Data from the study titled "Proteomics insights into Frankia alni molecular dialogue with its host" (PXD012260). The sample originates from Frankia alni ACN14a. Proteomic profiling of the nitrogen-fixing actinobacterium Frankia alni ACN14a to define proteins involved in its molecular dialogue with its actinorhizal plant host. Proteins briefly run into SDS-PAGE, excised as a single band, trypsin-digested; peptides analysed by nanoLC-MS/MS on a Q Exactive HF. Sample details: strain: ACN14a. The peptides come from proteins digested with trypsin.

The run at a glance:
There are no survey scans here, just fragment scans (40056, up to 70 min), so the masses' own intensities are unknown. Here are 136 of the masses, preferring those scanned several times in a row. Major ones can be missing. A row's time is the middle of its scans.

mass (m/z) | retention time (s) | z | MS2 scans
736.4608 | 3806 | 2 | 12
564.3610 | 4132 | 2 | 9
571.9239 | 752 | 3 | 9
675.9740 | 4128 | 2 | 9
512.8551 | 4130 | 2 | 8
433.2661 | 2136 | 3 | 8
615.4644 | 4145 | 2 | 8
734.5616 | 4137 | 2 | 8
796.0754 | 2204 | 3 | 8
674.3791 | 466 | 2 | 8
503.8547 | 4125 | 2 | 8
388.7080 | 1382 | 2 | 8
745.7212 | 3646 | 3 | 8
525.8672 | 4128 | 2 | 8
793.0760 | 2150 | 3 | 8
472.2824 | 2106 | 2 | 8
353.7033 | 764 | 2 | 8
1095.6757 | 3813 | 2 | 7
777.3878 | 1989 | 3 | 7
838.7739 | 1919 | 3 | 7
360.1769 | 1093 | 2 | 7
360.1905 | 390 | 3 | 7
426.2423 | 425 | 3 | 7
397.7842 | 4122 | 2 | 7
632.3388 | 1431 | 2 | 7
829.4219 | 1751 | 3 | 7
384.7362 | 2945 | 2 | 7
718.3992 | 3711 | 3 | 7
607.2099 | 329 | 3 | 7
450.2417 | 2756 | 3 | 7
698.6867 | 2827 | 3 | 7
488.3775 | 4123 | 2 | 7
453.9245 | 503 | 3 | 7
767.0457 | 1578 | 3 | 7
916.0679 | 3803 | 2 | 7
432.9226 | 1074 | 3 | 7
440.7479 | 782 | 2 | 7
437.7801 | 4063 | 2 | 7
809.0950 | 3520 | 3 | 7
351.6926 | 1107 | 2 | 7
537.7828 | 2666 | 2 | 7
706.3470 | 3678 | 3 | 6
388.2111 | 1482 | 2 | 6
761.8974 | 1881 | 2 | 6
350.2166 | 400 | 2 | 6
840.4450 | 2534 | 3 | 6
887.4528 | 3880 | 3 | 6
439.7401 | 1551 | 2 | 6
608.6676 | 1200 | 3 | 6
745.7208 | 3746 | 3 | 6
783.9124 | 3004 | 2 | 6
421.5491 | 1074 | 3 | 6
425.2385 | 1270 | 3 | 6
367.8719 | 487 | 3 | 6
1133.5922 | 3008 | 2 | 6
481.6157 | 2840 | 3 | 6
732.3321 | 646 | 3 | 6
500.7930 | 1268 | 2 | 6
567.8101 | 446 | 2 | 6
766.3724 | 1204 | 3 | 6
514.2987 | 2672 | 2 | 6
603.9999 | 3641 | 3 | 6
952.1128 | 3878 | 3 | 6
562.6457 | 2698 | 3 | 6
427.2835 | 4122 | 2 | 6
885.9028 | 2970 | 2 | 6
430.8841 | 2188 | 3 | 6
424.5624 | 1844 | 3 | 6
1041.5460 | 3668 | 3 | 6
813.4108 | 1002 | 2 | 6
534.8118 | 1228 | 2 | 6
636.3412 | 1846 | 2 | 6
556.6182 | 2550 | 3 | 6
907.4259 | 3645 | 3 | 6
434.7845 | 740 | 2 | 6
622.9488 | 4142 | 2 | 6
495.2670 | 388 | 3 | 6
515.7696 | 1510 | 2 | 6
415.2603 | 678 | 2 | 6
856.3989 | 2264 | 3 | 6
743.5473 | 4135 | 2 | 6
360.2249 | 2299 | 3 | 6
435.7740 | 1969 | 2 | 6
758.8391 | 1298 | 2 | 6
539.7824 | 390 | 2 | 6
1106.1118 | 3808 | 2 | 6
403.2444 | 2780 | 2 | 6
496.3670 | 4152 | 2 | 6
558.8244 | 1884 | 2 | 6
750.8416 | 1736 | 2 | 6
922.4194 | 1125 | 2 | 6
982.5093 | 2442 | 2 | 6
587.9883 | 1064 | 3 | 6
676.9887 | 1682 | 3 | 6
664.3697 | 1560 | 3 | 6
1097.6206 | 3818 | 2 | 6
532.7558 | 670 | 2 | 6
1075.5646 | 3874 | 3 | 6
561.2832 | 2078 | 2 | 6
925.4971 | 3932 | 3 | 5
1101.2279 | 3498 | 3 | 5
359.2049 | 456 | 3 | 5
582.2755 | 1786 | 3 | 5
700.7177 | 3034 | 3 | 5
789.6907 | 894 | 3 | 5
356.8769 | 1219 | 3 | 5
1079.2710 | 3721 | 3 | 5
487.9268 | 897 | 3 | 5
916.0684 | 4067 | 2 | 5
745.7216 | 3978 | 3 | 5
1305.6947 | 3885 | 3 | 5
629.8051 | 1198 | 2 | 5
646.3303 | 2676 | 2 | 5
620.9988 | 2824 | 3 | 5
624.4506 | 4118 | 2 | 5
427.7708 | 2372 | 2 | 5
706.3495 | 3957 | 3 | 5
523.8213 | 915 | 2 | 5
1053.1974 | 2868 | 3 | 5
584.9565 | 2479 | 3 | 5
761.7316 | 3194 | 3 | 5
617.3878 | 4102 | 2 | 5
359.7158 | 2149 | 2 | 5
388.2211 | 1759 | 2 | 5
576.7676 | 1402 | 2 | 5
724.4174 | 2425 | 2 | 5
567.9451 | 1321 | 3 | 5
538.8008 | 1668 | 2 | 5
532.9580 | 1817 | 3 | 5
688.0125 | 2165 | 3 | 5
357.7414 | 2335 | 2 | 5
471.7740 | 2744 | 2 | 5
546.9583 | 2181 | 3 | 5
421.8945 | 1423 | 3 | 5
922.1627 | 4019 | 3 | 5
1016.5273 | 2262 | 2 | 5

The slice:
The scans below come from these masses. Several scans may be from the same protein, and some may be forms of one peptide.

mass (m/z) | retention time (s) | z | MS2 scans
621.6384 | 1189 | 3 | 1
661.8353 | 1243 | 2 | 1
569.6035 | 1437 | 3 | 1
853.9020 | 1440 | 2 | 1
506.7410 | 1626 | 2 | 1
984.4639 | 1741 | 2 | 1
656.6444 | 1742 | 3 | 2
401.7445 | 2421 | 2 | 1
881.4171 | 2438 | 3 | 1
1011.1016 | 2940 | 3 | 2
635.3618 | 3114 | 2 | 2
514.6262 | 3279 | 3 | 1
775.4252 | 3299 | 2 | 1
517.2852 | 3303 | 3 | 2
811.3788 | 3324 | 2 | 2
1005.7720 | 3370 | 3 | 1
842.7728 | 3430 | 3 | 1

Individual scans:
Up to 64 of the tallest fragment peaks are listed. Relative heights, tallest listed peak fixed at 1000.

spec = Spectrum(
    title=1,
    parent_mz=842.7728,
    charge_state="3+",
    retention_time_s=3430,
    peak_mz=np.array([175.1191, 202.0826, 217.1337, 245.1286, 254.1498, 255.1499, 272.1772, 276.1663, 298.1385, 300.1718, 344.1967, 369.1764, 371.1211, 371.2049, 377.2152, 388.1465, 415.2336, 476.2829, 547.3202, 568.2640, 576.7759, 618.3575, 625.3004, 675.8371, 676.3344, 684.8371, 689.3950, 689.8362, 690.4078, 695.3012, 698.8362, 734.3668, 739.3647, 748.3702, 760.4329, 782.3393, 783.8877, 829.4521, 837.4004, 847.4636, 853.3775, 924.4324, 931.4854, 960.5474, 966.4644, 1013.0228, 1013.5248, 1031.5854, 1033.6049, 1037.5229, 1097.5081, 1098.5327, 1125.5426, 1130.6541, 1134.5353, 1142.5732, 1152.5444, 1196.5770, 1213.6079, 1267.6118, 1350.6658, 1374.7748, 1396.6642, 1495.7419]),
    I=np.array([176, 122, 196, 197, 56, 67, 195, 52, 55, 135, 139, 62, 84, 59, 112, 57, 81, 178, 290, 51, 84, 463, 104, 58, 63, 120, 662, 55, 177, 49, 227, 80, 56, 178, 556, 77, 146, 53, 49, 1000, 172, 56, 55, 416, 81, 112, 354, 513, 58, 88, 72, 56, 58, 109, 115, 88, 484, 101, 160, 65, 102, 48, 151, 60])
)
Ion assignments: {"y1": 175.1191, "internal PF-CO": 217.1337, "internal PF": 245.1286, "a2": 272.1772, "y2": 276.1663, "b2": 300.1718, "internal PFV": 344.1967, "b3": 371.2049, "y3": 377.2152, "y9-H2O++": 415.2336, "y4": 476.2829, "y5": 547.3202, "b11-NH3++": 568.2640, "b11++": 576.7759, "y6": 618.3575, "b12++": 625.3004, "y7": 689.3950, "b13-H2O++": 689.8362, "b13++": 698.8362, "b14-H2O++": 739.3647, "b14++": 748.3702, "y8": 760.4329, "b15++": 783.8877, "y9-H2O": 829.4521, "b8": 837.4004, "y9": 847.4636, "b9": 924.4324, "y10": 960.5474, "y11": 1031.5854, "b10": 1037.5229, "y12": 1130.6541, "b11-H2O": 1134.5353, "b11": 1152.5444, "y14": 1374.7748, "b13": 1396.6642, "b14": 1495.7419}
Peptide call: WLASGGHQSLDPFVALSAAAAVTTR 0.99
Probable second peptide in the scan: SNEGIYAVIDLHAEPDVVAELDR [z=3] - b2 202.0826, b4 388.1465, y9 1013.5248, y10 1142.5732, y11 1213.6079, y12 1350.6658

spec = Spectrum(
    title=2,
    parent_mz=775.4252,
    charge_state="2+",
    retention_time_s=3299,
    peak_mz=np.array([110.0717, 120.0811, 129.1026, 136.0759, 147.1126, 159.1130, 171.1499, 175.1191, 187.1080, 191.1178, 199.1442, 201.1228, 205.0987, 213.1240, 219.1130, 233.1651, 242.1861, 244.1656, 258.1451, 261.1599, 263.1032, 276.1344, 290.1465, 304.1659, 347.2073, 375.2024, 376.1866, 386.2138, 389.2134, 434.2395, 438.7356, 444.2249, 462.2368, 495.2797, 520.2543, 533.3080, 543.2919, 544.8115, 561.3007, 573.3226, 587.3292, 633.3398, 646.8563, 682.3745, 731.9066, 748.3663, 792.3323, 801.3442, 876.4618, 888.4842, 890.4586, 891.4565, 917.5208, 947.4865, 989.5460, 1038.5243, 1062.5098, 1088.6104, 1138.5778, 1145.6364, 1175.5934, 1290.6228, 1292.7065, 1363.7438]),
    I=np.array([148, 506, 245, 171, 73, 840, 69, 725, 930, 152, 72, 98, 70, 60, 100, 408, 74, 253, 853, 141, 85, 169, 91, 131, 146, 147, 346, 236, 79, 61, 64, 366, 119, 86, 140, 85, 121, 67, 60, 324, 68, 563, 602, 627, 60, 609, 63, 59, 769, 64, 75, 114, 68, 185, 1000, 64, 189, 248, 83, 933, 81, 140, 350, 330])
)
Ion assignments: {"imm. F": 120.0811, "a2": 159.1130, "y1": 175.1191, "b2": 187.1080, "internal AF-CO": 191.1178, "internal FG": 205.0987, "internal AF": 219.1130, "internal LK": 242.1861, "b3": 258.1451, "internal AFG": 276.1344, "y2": 290.1465, "internal FGV": 304.1659, "internal VAFG": 375.2024, "y3": 389.2134, "a5": 434.2395, "y7++": 438.7356, "b5-H2O": 444.2249, "b5": 462.2368, "y8++": 495.2797, "y4": 520.2543, "a6": 533.3080, "b6-H2O": 543.2919, "y9++": 544.8115, "b6": 561.3007, "y10++": 573.3226, "y5": 633.3398, "y11++": 646.8563, "y12++": 682.3745, "y13++": 731.9066, "y6": 748.3663, "y7": 876.4618, "y8": 989.5460, "y9": 1088.6104, "y10": 1145.6364, "y11": 1292.7065, "y12": 1363.7438}
Peptide call: SVAFGVLKDLMVDR 0.99
Probable second peptide in the scan: IFDLDGDGPYTLPK [z=2] - y1 147.1126, y2 244.1656, b2 261.1599, b3 376.1866, y8 890.4586, y9 947.4865, y10 1062.5098, y11 1175.5934, y12 1290.6228

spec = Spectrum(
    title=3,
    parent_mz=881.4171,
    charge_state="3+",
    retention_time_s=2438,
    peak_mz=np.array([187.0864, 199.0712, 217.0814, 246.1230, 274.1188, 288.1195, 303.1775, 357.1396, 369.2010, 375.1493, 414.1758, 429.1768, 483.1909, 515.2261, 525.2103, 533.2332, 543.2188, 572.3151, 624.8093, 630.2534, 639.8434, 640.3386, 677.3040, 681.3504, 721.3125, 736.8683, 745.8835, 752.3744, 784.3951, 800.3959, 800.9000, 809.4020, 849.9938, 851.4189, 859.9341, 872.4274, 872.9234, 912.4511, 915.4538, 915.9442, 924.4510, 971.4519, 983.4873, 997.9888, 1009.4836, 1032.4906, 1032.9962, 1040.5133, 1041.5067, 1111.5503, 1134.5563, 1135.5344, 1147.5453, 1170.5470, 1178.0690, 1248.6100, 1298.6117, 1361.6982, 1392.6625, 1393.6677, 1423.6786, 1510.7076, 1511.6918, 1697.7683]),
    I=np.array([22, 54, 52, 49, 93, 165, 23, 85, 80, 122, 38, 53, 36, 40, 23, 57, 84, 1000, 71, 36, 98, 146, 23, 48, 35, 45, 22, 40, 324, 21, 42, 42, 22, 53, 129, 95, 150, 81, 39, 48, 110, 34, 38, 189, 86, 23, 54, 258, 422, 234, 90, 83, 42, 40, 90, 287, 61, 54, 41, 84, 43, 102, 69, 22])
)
Ion assignments: {"internal ES-H2O": 199.0712, "internal ES": 217.0814, "internal SW-CO": 246.1230, "internal SW": 274.1188, "b3": 288.1195, "y3": 303.1775, "b4-H2O": 357.1396, "b4": 375.1493, "b5-H2O": 543.2188, "y6": 572.3151, "y13++": 624.8093, "b6-H2O": 630.2534, "y14++": 681.3504, "y15-NH3++": 736.8683, "y8": 784.3951, "y16-H2O++": 800.3959, "y16-NH3++": 800.9000, "y16++": 809.4020, "y17-NH3++": 851.4189, "y17++": 859.9341, "y9": 912.4511, "y18-H2O++": 915.4538, "y18-NH3++": 915.9442, "y18++": 924.4510, "y10": 983.4873, "y19++": 997.9888, "y20-H2O++": 1032.4906, "y20-NH3++": 1032.9962, "y11": 1040.5133, "y20++": 1041.5067, "y12": 1111.5503, "y21++": 1134.5563, "y22++": 1178.0690, "y13": 1248.6100, "y14": 1361.6982}
Peptide call: SAESWSFETQQIHAGAQPDPATGAR 0.98

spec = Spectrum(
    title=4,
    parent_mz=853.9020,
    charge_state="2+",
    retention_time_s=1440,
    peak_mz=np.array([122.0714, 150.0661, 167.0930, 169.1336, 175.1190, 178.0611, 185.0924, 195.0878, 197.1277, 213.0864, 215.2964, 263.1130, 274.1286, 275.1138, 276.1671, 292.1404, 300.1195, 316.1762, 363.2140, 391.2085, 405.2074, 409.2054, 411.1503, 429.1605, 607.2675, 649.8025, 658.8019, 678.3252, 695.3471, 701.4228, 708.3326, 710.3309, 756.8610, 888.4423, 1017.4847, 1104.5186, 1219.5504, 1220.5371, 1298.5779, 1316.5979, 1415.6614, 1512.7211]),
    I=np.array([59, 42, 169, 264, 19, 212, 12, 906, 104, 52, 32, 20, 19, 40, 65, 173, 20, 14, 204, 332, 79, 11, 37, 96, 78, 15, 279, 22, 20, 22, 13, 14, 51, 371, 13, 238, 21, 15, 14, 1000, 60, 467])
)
Ion assignments: {"a2": 167.0930, "internal PV-CO": 169.1336, "y1": 175.1190, "internal PD-CO": 185.0924, "b2": 195.0878, "internal PV": 197.1277, "internal PD": 213.0864, "b3-H2O": 274.1286, "y2": 276.1671, "b3": 292.1404, "internal PDS": 300.1195, "a4": 363.2140, "b4": 391.2085, "y3": 405.2074, "internal PVPD": 409.2054, "internal PDSE": 429.1605, "y5": 607.2675, "y12-H2O++": 649.8025, "y12++": 658.8019, "y13++": 708.3326, "y14++": 756.8610, "y8": 888.4423, "y9": 1017.4847, "y10": 1104.5186, "y11": 1219.5504, "y12-H2O": 1298.5779, "y12": 1316.5979, "y13": 1415.6614, "y14": 1512.7211}
Peptide call: GHPVPDSEPAISDETR 0.99

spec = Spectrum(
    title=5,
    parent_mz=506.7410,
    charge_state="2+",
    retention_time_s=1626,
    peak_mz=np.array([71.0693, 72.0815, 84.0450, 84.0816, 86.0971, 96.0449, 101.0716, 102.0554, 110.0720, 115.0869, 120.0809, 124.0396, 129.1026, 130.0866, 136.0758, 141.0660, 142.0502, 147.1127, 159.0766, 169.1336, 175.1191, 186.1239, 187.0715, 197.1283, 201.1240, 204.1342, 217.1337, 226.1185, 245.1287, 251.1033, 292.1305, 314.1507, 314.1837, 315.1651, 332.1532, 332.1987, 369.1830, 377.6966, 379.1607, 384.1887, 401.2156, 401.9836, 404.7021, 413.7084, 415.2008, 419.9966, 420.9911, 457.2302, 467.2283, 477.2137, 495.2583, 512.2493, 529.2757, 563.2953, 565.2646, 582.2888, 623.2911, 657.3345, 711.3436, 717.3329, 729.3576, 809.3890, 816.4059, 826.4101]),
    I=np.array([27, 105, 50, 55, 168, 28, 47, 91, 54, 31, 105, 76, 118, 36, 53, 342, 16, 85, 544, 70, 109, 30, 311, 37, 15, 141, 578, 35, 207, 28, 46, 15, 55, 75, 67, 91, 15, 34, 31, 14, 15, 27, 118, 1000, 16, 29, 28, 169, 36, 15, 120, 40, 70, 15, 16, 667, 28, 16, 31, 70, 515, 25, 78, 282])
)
Ion assignments: {"imm. E-H2O": 84.0450, "imm. K-NH3": 84.0816, "imm. Q": 101.0716, "imm. E": 102.0554, "imm. F": 120.0809, "y1-H2O": 129.1026, "y1-NH3": 130.0866, "imm. Y": 136.0758, "y1": 147.1127, "a2": 159.0766, "y2-H2O": 186.1239, "b2": 187.0715, "y2": 204.1342, "internal PF-CO": 217.1337, "internal PF": 245.1287, "internal SY": 251.1033, "internal YQ": 292.1305, "y3-H2O": 314.1837, "y3-NH3": 315.1651, "internal SYQ": 379.1607, "y7-H2O++": 404.7021, "y7++": 413.7084, "y4": 495.2583, "y5-NH3": 565.2646, "y5": 582.2888, "y6-H2O": 711.3436, "y6": 729.3576, "y7-NH3": 809.3890, "y7": 826.4101}
Peptide call: GEPFSYQGK 0.99

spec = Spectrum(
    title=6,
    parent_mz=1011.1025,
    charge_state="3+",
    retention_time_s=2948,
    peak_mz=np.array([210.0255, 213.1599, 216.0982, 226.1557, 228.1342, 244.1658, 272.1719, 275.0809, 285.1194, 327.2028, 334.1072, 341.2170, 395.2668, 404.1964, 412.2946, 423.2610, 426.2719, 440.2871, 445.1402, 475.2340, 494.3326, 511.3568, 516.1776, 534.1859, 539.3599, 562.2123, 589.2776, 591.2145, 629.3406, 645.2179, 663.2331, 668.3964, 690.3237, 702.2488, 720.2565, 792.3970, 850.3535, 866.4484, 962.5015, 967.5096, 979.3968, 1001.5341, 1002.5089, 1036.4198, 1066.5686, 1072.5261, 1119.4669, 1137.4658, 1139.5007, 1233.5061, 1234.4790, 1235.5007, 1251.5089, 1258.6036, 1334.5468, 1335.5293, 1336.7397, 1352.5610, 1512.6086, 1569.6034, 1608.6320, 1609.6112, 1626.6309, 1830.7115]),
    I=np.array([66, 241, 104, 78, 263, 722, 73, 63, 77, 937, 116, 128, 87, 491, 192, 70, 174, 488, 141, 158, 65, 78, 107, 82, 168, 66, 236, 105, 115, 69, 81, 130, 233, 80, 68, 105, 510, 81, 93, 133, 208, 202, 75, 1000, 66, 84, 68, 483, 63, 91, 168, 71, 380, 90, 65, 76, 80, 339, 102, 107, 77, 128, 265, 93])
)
Ion assignments: {"b2": 213.1599, "internal TN": 216.0982, "y2-H2O": 226.1557, "internal LN": 228.1342, "y2": 244.1658, "internal GGC[Carbamidomethyl]": 275.0809, "b3": 327.2028, "internal AM[Oxidation]D": 334.1072, "internal LNL": 341.2170, "y3": 404.1964, "a4": 412.2946, "b4-NH3": 423.2610, "b4": 440.2871, "y4": 475.2340, "a5": 511.3568, "b5": 539.3599, "y5": 589.2776, "b6": 668.3964, "y6": 690.3237, "y7": 850.3535, "y8": 979.3968, "y9": 1036.4198, "b10": 1072.5261, "y10": 1137.4658, "y11-H2O": 1233.5061, "y11-NH3": 1234.4790, "y11": 1251.5089, "b12": 1258.6036, "y12-H2O": 1334.5468, "y12-NH3": 1335.5293, "y12": 1352.5610, "y14": 1569.6034, "y15-H2O": 1608.6320, "y15-NH3": 1609.6112, "y15": 1626.6309, "y17": 1830.7115}
Peptide call: VLNLVEAM[Oxidation]DAEGFGGC[Carbamidomethyl]TNTGEC[Carbamidomethyl]TNAC[Carbamidomethyl]PK 0.99

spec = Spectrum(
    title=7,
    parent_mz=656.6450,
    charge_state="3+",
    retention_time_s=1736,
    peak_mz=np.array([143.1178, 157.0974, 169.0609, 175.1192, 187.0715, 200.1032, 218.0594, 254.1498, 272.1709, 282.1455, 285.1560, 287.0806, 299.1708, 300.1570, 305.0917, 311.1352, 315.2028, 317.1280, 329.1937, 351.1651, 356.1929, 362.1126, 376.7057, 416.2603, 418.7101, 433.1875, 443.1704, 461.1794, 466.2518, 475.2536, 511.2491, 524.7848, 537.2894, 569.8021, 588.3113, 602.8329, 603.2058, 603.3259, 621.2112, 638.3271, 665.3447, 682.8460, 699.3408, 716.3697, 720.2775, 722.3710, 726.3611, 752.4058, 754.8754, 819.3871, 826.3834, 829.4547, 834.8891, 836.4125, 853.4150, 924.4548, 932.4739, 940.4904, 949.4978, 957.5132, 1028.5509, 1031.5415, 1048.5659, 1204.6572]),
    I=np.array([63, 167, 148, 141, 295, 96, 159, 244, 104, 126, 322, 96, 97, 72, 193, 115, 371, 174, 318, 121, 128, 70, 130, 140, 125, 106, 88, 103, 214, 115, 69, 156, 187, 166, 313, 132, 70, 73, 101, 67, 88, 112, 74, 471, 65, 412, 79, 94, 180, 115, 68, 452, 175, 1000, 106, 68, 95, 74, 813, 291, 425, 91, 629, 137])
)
Ion assignments: {"b2-H2O": 169.0609, "y1": 175.1192, "b2": 187.0715, "internal QA": 200.1032, "internal C[Carbamidomethyl]G": 218.0594, "y2": 272.1709, "b3-H2O": 282.1455, "internal C[Carbamidomethyl]GS-H2O": 287.0806, "b3": 300.1570, "internal C[Carbamidomethyl]GS": 305.0917, "internal C[Carbamidomethyl]GV": 317.1280, "y3": 329.1937, "internal GSC[Carbamidomethyl]G": 362.1126, "y8++": 418.7101, "y4": 466.2518, "y9++": 475.2536, "y10++": 524.7848, "y5": 537.2894, "y12++": 602.8329, "y6": 665.3447, "y13++": 682.8460, "y7": 722.3710, "y14++": 726.3611, "y15++": 754.8754, "y8-NH3": 819.3871, "y16-NH3++": 826.3834, "y16++": 834.8891, "y8": 836.4125, "y9-NH3": 932.4739, "y9": 949.4978, "y10-NH3": 1031.5415, "y10": 1048.5659, "y12": 1204.6572}
Peptide call: EGIC[Carbamidomethyl]GSC[Carbamidomethyl]GVVINGQAHGPR 0.99
Probable second peptide in the scan: GVQAQIQGDQLR [z=2] - b2 157.0974, b3 285.1560, b4 356.1929, y3 416.2603, y5 588.3113, y6 716.3697, y7 829.4547, y8 957.5132, y9 1028.5509

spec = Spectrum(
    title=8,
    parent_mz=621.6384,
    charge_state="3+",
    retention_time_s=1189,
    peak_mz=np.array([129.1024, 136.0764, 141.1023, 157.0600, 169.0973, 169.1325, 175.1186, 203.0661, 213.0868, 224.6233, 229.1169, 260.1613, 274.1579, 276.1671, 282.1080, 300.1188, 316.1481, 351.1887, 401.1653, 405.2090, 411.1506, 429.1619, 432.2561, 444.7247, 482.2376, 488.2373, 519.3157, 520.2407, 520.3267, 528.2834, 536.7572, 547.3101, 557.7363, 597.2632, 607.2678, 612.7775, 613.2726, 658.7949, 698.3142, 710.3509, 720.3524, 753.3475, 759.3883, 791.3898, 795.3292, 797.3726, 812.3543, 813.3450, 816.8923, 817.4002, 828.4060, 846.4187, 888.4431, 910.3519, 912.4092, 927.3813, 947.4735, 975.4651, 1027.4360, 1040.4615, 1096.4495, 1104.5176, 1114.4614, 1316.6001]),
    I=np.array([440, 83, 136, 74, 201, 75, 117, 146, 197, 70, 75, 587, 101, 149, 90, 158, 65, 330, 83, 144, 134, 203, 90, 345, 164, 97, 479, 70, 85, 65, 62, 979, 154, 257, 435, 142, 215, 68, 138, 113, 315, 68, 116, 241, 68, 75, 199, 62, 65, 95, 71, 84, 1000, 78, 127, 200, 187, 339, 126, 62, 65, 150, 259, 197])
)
Compared with scan 4, this peptide measures about 156.10 Da heavier. Shared peaks include that scan's y1, y2, y3, y5, y8, y10, y12 and y12++. Shifted by that mass: that scan's b2 to 351.1887 (b3 here), b4 to 547.3101 (b5 here).
Ion assignments: {"internal PA-CO": 141.1023, "internal PA": 169.0973, "y1": 175.1186, "internal DS": 203.0661, "internal PD": 213.0868, "b4++": 224.6233, "b5++": 274.1579, "y2": 276.1671, "internal PDS-H2O": 282.1080, "internal PDS": 300.1188, "internal ISD": 316.1481, "b3": 351.1887, "y3": 405.2090, "internal PDSE": 429.1619, "y8++": 444.7247, "b9++": 488.2373, "a5": 519.3157, "y4": 520.2407, "b10++": 536.7572, "b5": 547.3101, "y5": 607.2678, "y12++": 658.7949, "y6": 720.3524, "b7": 759.3883, "y7": 791.3898, "b8-H2O": 828.4060, "b8": 846.4187, "y8": 888.4431, "a9": 947.4735, "b9": 975.4651, "y10": 1104.5176, "y12": 1316.6001}
Peptide call: RGHPVPDSEPAISDETR 0.99

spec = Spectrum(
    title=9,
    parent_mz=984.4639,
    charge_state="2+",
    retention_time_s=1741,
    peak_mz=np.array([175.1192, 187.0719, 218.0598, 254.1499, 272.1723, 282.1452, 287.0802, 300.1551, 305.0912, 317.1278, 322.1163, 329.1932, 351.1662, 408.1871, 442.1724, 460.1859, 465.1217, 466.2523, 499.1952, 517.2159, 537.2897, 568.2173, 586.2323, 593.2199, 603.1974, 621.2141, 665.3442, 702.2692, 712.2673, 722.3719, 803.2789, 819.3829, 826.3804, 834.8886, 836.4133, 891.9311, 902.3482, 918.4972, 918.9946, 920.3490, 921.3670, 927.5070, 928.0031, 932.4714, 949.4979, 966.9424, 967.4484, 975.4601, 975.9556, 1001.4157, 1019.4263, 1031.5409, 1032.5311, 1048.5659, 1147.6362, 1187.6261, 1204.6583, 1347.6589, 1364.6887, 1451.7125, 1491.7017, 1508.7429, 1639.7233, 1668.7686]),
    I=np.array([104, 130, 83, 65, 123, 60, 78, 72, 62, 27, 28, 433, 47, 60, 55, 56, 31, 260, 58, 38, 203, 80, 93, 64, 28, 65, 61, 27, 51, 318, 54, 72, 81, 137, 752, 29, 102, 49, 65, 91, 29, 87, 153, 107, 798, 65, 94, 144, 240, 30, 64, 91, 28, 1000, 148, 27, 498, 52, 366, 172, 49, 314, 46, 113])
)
Same neutral mass as scan 7, at another charge and at about the same time. Recurring here: that scan's y5, y6, y7, y8, y9, y10, y12 and y16++.
Ion assignments: {"y1": 175.1192, "b2": 187.0719, "internal C[Carbamidomethyl]G": 218.0598, "y2": 272.1723, "b3-H2O": 282.1452, "internal C[Carbamidomethyl]GS-H2O": 287.0802, "b3": 300.1551, "internal C[Carbamidomethyl]GS": 305.0912, "internal C[Carbamidomethyl]GV": 317.1278, "y3": 329.1932, "b4-H2O": 442.1724, "b4": 460.1859, "internal C[Carbamidomethyl]GSC[Carbamidomethyl]": 465.1217, "y4": 466.2523, "b5-H2O": 499.1952, "y5": 537.2897, "b6-H2O": 586.2323, "y6": 665.3442, "y7": 722.3719, "b8-H2O": 803.2789, "y8-NH3": 819.3829, "y16-NH3++": 826.3804, "y16++": 834.8886, "y8": 836.4133, "b9-H2O": 902.3482, "y9-NH3": 932.4714, "y9": 949.4979, "parent-H2O++": 975.4601, "parent-NH3++": 975.9556, "b10-H2O": 1001.4157, "b10": 1019.4263, "y10-NH3": 1031.5409, "y10": 1048.5659, "y11": 1147.6362, "y12-NH3": 1187.6261, "y12": 1204.6583, "y13-NH3": 1347.6589, "y13": 1364.6887, "y14": 1451.7125, "y15-NH3": 1491.7017, "y15": 1508.7429, "b16": 1639.7233, "y16": 1668.7686}
Peptide call: EGIC[Carbamidomethyl]GSC[Carbamidomethyl]GVVINGQAHGPR 0.99

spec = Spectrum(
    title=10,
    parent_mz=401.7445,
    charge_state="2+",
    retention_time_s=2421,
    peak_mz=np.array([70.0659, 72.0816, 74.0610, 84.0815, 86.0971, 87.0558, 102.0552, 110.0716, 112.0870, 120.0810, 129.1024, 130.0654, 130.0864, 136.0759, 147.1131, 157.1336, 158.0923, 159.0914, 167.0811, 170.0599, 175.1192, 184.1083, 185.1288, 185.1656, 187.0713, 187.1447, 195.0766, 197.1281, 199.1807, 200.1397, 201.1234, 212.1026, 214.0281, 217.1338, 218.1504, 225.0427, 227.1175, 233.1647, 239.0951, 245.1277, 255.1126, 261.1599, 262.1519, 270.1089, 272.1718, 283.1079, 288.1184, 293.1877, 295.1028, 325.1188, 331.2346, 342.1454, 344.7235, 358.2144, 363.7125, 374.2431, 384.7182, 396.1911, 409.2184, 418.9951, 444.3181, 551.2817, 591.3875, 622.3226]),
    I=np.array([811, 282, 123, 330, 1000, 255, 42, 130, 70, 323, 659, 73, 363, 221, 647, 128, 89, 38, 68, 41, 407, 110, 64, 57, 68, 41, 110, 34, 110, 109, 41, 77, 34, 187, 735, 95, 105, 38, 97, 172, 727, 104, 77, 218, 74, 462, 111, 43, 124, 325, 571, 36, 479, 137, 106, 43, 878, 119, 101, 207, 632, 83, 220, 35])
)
Ion assignments: {"imm. P": 70.0659, "imm. K-NH3": 84.0815, "imm. L/I": 86.0971, "a1": 87.0558, "imm. F": 120.0810, "y1-H2O": 129.1024, "y1-NH3": 130.0864, "y1": 147.1131, "internal LA-CO": 157.1336, "a2": 184.1083, "internal LA": 185.1288, "b2-NH3": 195.0766, "y2-H2O": 200.1397, "y2-NH3": 201.1234, "b2": 212.1026, "internal PF-CO": 217.1338, "y2": 218.1504, "internal FL-CO": 233.1647, "internal PF": 245.1277, "internal FL": 261.1599, "y3": 331.2346, "b3-NH3": 342.1454, "y6++": 344.7235, "internal PFL": 358.2144, "internal FLL": 374.2431, "y4": 444.3181, "y5": 591.3875}
Peptide call: NPFLLAK 0.99

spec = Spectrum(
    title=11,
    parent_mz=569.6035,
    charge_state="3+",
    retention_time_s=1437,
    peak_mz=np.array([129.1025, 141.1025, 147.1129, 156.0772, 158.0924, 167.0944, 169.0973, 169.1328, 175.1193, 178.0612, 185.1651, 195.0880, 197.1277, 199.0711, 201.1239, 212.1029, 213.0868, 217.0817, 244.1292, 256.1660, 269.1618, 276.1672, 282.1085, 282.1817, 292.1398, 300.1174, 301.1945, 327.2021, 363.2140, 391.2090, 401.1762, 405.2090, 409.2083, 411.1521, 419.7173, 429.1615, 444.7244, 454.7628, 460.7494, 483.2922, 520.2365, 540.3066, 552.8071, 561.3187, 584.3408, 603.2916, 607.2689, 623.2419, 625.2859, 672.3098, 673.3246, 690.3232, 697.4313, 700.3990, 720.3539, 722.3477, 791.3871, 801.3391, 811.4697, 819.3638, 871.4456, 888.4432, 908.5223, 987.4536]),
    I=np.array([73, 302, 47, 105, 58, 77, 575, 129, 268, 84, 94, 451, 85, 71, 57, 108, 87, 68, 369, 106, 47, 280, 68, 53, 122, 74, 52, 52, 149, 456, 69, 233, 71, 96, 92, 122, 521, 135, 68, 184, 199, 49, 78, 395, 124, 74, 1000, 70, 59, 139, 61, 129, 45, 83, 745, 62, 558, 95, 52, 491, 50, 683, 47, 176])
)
The same neutral mass as scan 4, in a different charge state and at about the same time. The peaks in common include that scan's b2, b3, b4, y1, y2, y3, y5 and y8.
Ion assignments: {"internal PA-CO": 141.1025, "y1-NH3": 158.0924, "a2": 167.0944, "internal PA": 169.0973, "internal PV-CO": 169.1328, "y1": 175.1193, "b2": 195.0880, "internal PV": 197.1277, "internal SE-H2O": 199.0711, "internal IS": 201.1239, "internal PD": 213.0868, "internal SE": 217.0817, "y2": 276.1672, "internal PDS-H2O": 282.1085, "internal PAI": 282.1817, "b3": 292.1398, "internal PDS": 300.1174, "a4": 363.2140, "b4": 391.2090, "b8-H2O++": 401.1762, "y3": 405.2090, "internal PVPD": 409.2083, "internal PDSE": 429.1615, "y8++": 444.7244, "y4": 520.2365, "b6": 603.2916, "y5": 607.2689, "internal PVPDSE": 625.2859, "b7-H2O": 672.3098, "b7": 690.3232, "y6": 720.3539, "y7": 791.3871, "b8": 819.3638, "y8": 888.4432, "b10": 987.4536}
Peptide call: GHPVPDSEPAISDETR 0.99
Probable second peptide in the scan: NDPNITPPAAK [z=2] - y1 147.1129, y5 483.2922, y6 584.3408, y8 811.4697, y9 908.5223

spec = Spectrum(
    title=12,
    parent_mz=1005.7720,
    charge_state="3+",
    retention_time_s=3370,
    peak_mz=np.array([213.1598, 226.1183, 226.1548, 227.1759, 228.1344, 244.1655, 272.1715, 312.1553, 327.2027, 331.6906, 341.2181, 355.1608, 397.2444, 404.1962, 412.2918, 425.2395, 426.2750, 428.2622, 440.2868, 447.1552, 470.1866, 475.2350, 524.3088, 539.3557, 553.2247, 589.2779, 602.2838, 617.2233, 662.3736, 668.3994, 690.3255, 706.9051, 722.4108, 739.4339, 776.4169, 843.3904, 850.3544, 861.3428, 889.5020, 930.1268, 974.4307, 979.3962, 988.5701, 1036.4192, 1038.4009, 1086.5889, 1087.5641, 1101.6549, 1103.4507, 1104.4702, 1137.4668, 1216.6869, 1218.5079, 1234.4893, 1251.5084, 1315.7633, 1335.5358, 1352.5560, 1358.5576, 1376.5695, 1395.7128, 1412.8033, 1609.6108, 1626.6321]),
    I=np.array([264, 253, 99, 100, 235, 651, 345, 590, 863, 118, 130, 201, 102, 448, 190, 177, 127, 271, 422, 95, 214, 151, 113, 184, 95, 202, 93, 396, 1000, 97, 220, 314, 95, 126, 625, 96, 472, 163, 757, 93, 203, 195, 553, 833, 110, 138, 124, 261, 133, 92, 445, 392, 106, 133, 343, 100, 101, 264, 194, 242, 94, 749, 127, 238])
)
Relative to scan 6, the neutral mass is about 15.99 Da lighter. Recurring here: that scan's y6, y7, y8, y9, y10, y11, y12 and y15.
Ion assignments: {"b2": 213.1598, "y2-H2O": 226.1548, "y2": 244.1655, "b3": 327.2027, "internal LNL": 341.2181, "y3": 404.1962, "a4": 412.2918, "b4": 440.2868, "internal EAMD": 447.1552, "y4": 475.2350, "b5": 539.3557, "y5": 589.2779, "b6": 668.3994, "y6": 690.3255, "b7-NH3": 722.4108, "b7": 739.4339, "y7": 850.3544, "y8": 979.3962, "y9": 1036.4192, "y10": 1137.4668, "y11-NH3": 1234.4893, "y11": 1251.5084, "y12-NH3": 1335.5358, "y12": 1352.5560, "y15-NH3": 1609.6108, "y15": 1626.6321}
Peptide call: VLNLVEAMDAEGFGGC[Carbamidomethyl]TNTGEC[Carbamidomethyl]TNAC[Carbamidomethyl]PK 0.99
Probable second peptide in the scan: ILPQEDM[Oxidation]PFLEDGTPVDIVLNPHGVPR [z=3] - b2 227.1759, y2 272.1715, y4 428.2622, y6 662.3736, y7 776.4169, b7 843.3904, y8 889.5020, y9 988.5701, y10 1101.6549, y11 1216.6869, y13 1412.8033

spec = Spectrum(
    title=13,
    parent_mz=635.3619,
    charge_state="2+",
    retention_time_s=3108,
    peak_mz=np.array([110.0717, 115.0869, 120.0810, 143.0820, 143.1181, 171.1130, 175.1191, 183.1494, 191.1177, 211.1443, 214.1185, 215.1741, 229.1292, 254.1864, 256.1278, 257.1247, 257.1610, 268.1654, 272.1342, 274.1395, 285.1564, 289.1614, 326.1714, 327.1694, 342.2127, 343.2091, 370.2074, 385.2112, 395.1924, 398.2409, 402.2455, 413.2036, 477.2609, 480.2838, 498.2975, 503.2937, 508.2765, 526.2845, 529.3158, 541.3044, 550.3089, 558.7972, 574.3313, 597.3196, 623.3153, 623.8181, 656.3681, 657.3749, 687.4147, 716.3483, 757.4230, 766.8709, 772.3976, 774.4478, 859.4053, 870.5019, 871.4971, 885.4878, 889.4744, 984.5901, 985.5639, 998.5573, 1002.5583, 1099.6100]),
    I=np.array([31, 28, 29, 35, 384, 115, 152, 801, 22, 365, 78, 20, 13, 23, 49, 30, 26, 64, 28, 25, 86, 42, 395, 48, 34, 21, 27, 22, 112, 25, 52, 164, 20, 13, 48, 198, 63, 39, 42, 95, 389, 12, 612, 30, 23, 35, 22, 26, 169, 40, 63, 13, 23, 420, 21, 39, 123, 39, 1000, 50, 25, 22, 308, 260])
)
Ion assignments: {"a2": 143.1181, "b2": 171.1130, "y1": 175.1191, "internal IP-CO": 183.1494, "internal IP": 211.1443, "b3": 268.1654, "y2-NH3": 272.1342, "y2": 289.1614, "internal PLD": 326.1714, "y3": 402.2455, "internal PLDS": 413.2036, "y4": 503.2937, "internal PLDSI": 526.2845, "y10-H2O++": 541.3044, "y10++": 550.3089, "y5": 574.3313, "y6": 687.4147, "y7-NH3": 757.4230, "y7": 774.4478, "y8": 889.4744, "y9": 1002.5583, "y10": 1099.6100}
Peptide call: GIPLDSIATLNR 0.99
Probable second peptide in the scan: SSVLLDQPWVK [z=2] - b3 274.1395, y4 529.3158, y5 657.3749, y6 772.3976, y7 885.4878

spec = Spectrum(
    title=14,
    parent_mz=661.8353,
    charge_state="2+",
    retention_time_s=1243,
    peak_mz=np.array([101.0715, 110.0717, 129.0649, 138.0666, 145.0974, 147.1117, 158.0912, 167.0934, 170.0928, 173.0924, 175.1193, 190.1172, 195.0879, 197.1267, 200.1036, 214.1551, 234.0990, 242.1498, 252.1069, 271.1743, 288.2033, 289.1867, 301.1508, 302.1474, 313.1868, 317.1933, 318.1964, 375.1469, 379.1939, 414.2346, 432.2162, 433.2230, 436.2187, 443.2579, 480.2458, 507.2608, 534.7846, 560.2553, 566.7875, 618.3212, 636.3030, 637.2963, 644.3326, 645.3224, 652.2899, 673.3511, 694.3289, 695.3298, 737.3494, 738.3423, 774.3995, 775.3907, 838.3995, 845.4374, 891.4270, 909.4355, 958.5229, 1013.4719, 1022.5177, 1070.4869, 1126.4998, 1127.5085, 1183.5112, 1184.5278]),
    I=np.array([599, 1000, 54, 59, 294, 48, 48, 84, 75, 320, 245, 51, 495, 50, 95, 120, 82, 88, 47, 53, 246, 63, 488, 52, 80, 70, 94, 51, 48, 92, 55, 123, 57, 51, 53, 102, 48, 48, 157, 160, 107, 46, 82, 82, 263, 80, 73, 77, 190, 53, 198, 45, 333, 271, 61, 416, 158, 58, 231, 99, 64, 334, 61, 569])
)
Ion assignments: {"imm. Q": 101.0715, "a2": 145.0974, "y1": 147.1117, "b2": 173.0924, "y3-H2O": 271.1743, "y3": 289.1867, "b3": 301.1508, "internal AQL": 313.1868, "b4": 414.2346, "y4": 436.2187, "y5-CH4SO": 443.2579, "y5": 507.2608, "y11-H2O++": 566.7875, "y6": 636.3030, "y7-CH4SO": 673.3511, "y7": 737.3494, "y8-CH4SO": 774.3995, "y8": 838.3995, "y9-CH4SO": 845.4374, "y9-H2O": 891.4270, "y9": 909.4355, "y10-CH4SO": 958.5229, "y10": 1022.5177}
Peptide call: TAQLATTEAM[Oxidation]AAK 0.99

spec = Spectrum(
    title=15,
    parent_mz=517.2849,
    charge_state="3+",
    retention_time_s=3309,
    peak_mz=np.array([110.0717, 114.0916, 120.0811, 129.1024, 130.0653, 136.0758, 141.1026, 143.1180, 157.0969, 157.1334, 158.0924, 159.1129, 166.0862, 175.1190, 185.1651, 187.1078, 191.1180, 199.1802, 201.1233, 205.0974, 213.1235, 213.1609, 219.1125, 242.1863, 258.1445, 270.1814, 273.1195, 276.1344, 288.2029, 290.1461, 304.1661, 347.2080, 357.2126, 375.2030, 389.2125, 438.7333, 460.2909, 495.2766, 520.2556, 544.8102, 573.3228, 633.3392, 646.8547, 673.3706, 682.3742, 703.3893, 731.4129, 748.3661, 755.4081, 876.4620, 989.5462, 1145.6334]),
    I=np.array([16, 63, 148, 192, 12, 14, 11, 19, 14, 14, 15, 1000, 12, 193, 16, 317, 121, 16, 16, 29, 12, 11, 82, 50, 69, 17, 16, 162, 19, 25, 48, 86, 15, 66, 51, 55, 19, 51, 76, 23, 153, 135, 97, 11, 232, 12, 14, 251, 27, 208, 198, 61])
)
The same neutral mass as scan 2, at another charge and at about the same time. The peaks in common include scan 2's y7++, y8, y8++, y9++, y10, y10++, y11++ and y12++.
Ion assignments: {"imm. F": 120.0811, "internal GV-CO": 129.1024, "internal GV": 157.0969, "y1-NH3": 158.0924, "a2": 159.1129, "y1": 175.1190, "internal VL-CO": 185.1651, "b2": 187.1078, "internal AF-CO": 191.1180, "internal FG": 205.0974, "internal VL": 213.1609, "internal AF": 219.1125, "internal LK": 242.1863, "b3": 258.1445, "internal GVL": 270.1814, "y2-NH3": 273.1195, "internal AFG": 276.1344, "y2": 290.1461, "internal FGV": 304.1661, "internal LKD": 357.2126, "internal VAFG": 375.2030, "y3": 389.2125, "y7++": 438.7333, "y8++": 495.2766, "y4": 520.2556, "y9++": 544.8102, "y10++": 573.3228, "y5": 633.3392, "y11++": 646.8547, "y12-H2O++": 673.3706, "y12++": 682.3742, "y6": 748.3661, "y7": 876.4620, "y8": 989.5462, "y10": 1145.6334}
Peptide call: SVAFGVLKDLMVDR 0.99

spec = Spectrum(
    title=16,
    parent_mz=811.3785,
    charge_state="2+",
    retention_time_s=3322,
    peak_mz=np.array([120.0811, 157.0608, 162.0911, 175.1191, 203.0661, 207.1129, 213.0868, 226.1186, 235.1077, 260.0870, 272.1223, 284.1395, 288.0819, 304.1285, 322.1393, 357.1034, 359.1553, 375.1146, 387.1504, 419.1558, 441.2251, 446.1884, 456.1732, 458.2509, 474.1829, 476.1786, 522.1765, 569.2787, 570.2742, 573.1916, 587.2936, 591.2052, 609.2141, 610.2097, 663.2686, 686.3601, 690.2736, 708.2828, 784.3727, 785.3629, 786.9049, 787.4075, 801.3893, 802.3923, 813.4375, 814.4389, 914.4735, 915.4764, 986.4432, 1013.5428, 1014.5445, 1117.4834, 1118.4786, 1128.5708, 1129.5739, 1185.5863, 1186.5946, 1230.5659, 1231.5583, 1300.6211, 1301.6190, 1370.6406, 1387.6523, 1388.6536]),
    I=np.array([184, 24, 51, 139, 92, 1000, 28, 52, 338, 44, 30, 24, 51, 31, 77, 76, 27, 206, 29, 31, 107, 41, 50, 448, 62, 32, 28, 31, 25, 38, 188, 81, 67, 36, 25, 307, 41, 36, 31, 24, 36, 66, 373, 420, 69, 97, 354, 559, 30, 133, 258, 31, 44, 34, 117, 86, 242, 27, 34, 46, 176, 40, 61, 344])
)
Ion assignments: {"imm. F": 120.0811, "y1": 175.1191, "internal SD": 203.0661, "a2": 207.1129, "b2": 235.1077, "internal SDG": 260.0870, "internal GDV": 272.1223, "internal PW": 284.1395, "internal DGD": 288.0819, "b3-H2O": 304.1285, "b3": 322.1393, "internal SDGD": 375.1146, "internal DGDV": 387.1504, "b4-H2O": 419.1558, "y3-NH3": 441.2251, "y3": 458.2509, "b5-H2O": 476.1786, "y4-H2O": 569.2787, "y4": 587.2936, "b6-H2O": 591.2052, "b6": 609.2141, "y5": 686.3601, "b7-H2O": 690.2736, "b7": 708.2828, "y6": 801.3893, "y7": 914.4735, "y8": 1013.5428, "y9": 1128.5708, "y10": 1185.5863, "y11": 1300.6211, "y12": 1387.6523}
Peptide call: SFSDGDVIDVEPWR 0.99

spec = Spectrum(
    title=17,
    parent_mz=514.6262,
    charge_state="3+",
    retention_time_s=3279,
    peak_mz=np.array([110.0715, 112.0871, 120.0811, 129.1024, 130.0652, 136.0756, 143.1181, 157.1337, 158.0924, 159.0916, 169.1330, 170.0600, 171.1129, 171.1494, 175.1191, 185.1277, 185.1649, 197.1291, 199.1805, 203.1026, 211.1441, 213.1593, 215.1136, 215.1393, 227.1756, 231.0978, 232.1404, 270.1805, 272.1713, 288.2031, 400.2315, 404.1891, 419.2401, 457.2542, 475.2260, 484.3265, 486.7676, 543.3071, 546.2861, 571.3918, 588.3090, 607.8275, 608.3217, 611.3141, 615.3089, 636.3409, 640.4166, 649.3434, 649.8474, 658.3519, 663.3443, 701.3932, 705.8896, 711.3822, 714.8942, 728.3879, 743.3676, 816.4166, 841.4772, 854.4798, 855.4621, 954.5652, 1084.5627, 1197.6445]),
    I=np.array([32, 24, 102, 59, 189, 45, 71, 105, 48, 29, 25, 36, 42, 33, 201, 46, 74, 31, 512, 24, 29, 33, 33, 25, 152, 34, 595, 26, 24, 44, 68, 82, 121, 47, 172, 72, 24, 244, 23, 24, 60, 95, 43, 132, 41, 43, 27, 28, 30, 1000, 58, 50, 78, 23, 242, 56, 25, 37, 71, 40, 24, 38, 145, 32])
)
Ion assignments: {"imm. R-NH3": 112.0871, "internal LA-CO": 157.1337, "y1-NH3": 158.0924, "y1": 175.1191, "internal LA": 185.1277, "internal LT-H2O": 197.1291, "a2": 199.1805, "internal TE-CO": 203.1026, "y2-NH3": 215.1136, "internal LT": 215.1393, "b2": 227.1756, "internal TE": 231.0978, "y2": 232.1404, "y4": 404.1891, "y5": 475.2260, "y9++": 486.7676, "y10++": 543.3071, "y6": 588.3090, "y11++": 607.8275, "y12-H2O++": 649.3434, "y12-H2O++ M+1": 649.8474, "y12++": 658.3519, "y7": 701.3932, "y13-H2O++": 705.8896, "y13++": 714.8942, "y8": 816.4166, "b7": 841.4772, "b8": 954.5652}
Peptide call: LLTEIRDLLAGDGR 0.99

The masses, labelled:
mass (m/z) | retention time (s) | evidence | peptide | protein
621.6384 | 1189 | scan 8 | RGHPVPDSEPAISDETR | mscL
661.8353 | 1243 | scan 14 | TAQLATTEAM[Oxidation]AAK | Alkanesulfonate monooxygenase (FMNH2-dependent aliphatic sulfonate monooxygenase 1) (Q0RKK9)
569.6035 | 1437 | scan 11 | GHPVPDSEPAISDETR | mscL
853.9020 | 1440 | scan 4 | GHPVPDSEPAISDETR | mscL
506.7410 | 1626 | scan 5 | GEPFSYQGK | Alkanesulfonate monooxygenase (FMNH2-dependent aliphatic sulfonate monooxygenase 1) (Q0RKK9)
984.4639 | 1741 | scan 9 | EGIC[Carbamidomethyl]GSC[Carbamidomethyl]GVVINGQAHGPR | sdhB
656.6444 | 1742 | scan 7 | EGIC[Carbamidomethyl]GSC[Carbamidomethyl]GVVINGQAHGPR | sdhB
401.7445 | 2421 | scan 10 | NPFLLAK | Alkanesulfonate monooxygenase (FMNH2-dependent aliphatic sulfonate monooxygenase 1) (Q0RKK9)
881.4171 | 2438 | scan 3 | SAESWSFETQQIHAGAQPDPATGAR | O-acetylhomoserine (Thiol)-lyase (O-acetylhomoserine sulfhydrylase) (OAH sulfhydrylase) (Homocysteine synthase) (Q0RHM2)
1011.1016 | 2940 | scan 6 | VLNLVEAM[Oxidation]DAEGFGGC[Carbamidomethyl]TNTGEC[Carbamidomethyl]TNAC[Carbamidomethyl]PK | sdhB
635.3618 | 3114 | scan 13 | GIPLDSIATLNR | sdhB
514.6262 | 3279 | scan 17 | LLTEIRDLLAGDGR | mscL
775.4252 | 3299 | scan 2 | SVAFGVLKDLMVDR | sdhB
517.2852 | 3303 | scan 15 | SVAFGVLKDLMVDR | sdhB
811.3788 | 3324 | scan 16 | SFSDGDVIDVEPWR | sdhB
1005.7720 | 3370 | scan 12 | VLNLVEAMDAEGFGGC[Carbamidomethyl]TNTGEC[Carbamidomethyl]TNAC[Carbamidomethyl]PK | sdhB
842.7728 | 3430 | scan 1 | WLASGGHQSLDPFVALSAAAAVTTR | Alkanesulfonate monooxygenase (FMNH2-dependent aliphatic sulfonate monooxygenase 1) (Q0RKK9)

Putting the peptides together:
- Scans 1, 5, 10 and 14: 4 peptides of Alkanesulfonate monooxygenase (FMNH2-dependent aliphatic sulfonate monooxygenase 1) (FRAAL3305, Q0RKK9). These scans cover residues 56-80, 94-100, 153-161 and 216-228 of its 303 residues.
- Scans 2, 6, 7, 9, 12, 13, 15 and 16: 5 peptides of Succinate dehydrogenase iron-sulfur protein (sdhB, Q0RE26). These scans cover residues 60-78, 90-117 and 199-238 of its 248 residues.
- Scans 4, 8, 11 and 17: 3 peptides of Large-conductance mechanosensitive channel (mscL, Q0RGA4). These scans cover residues 111-141 of its 164 residues.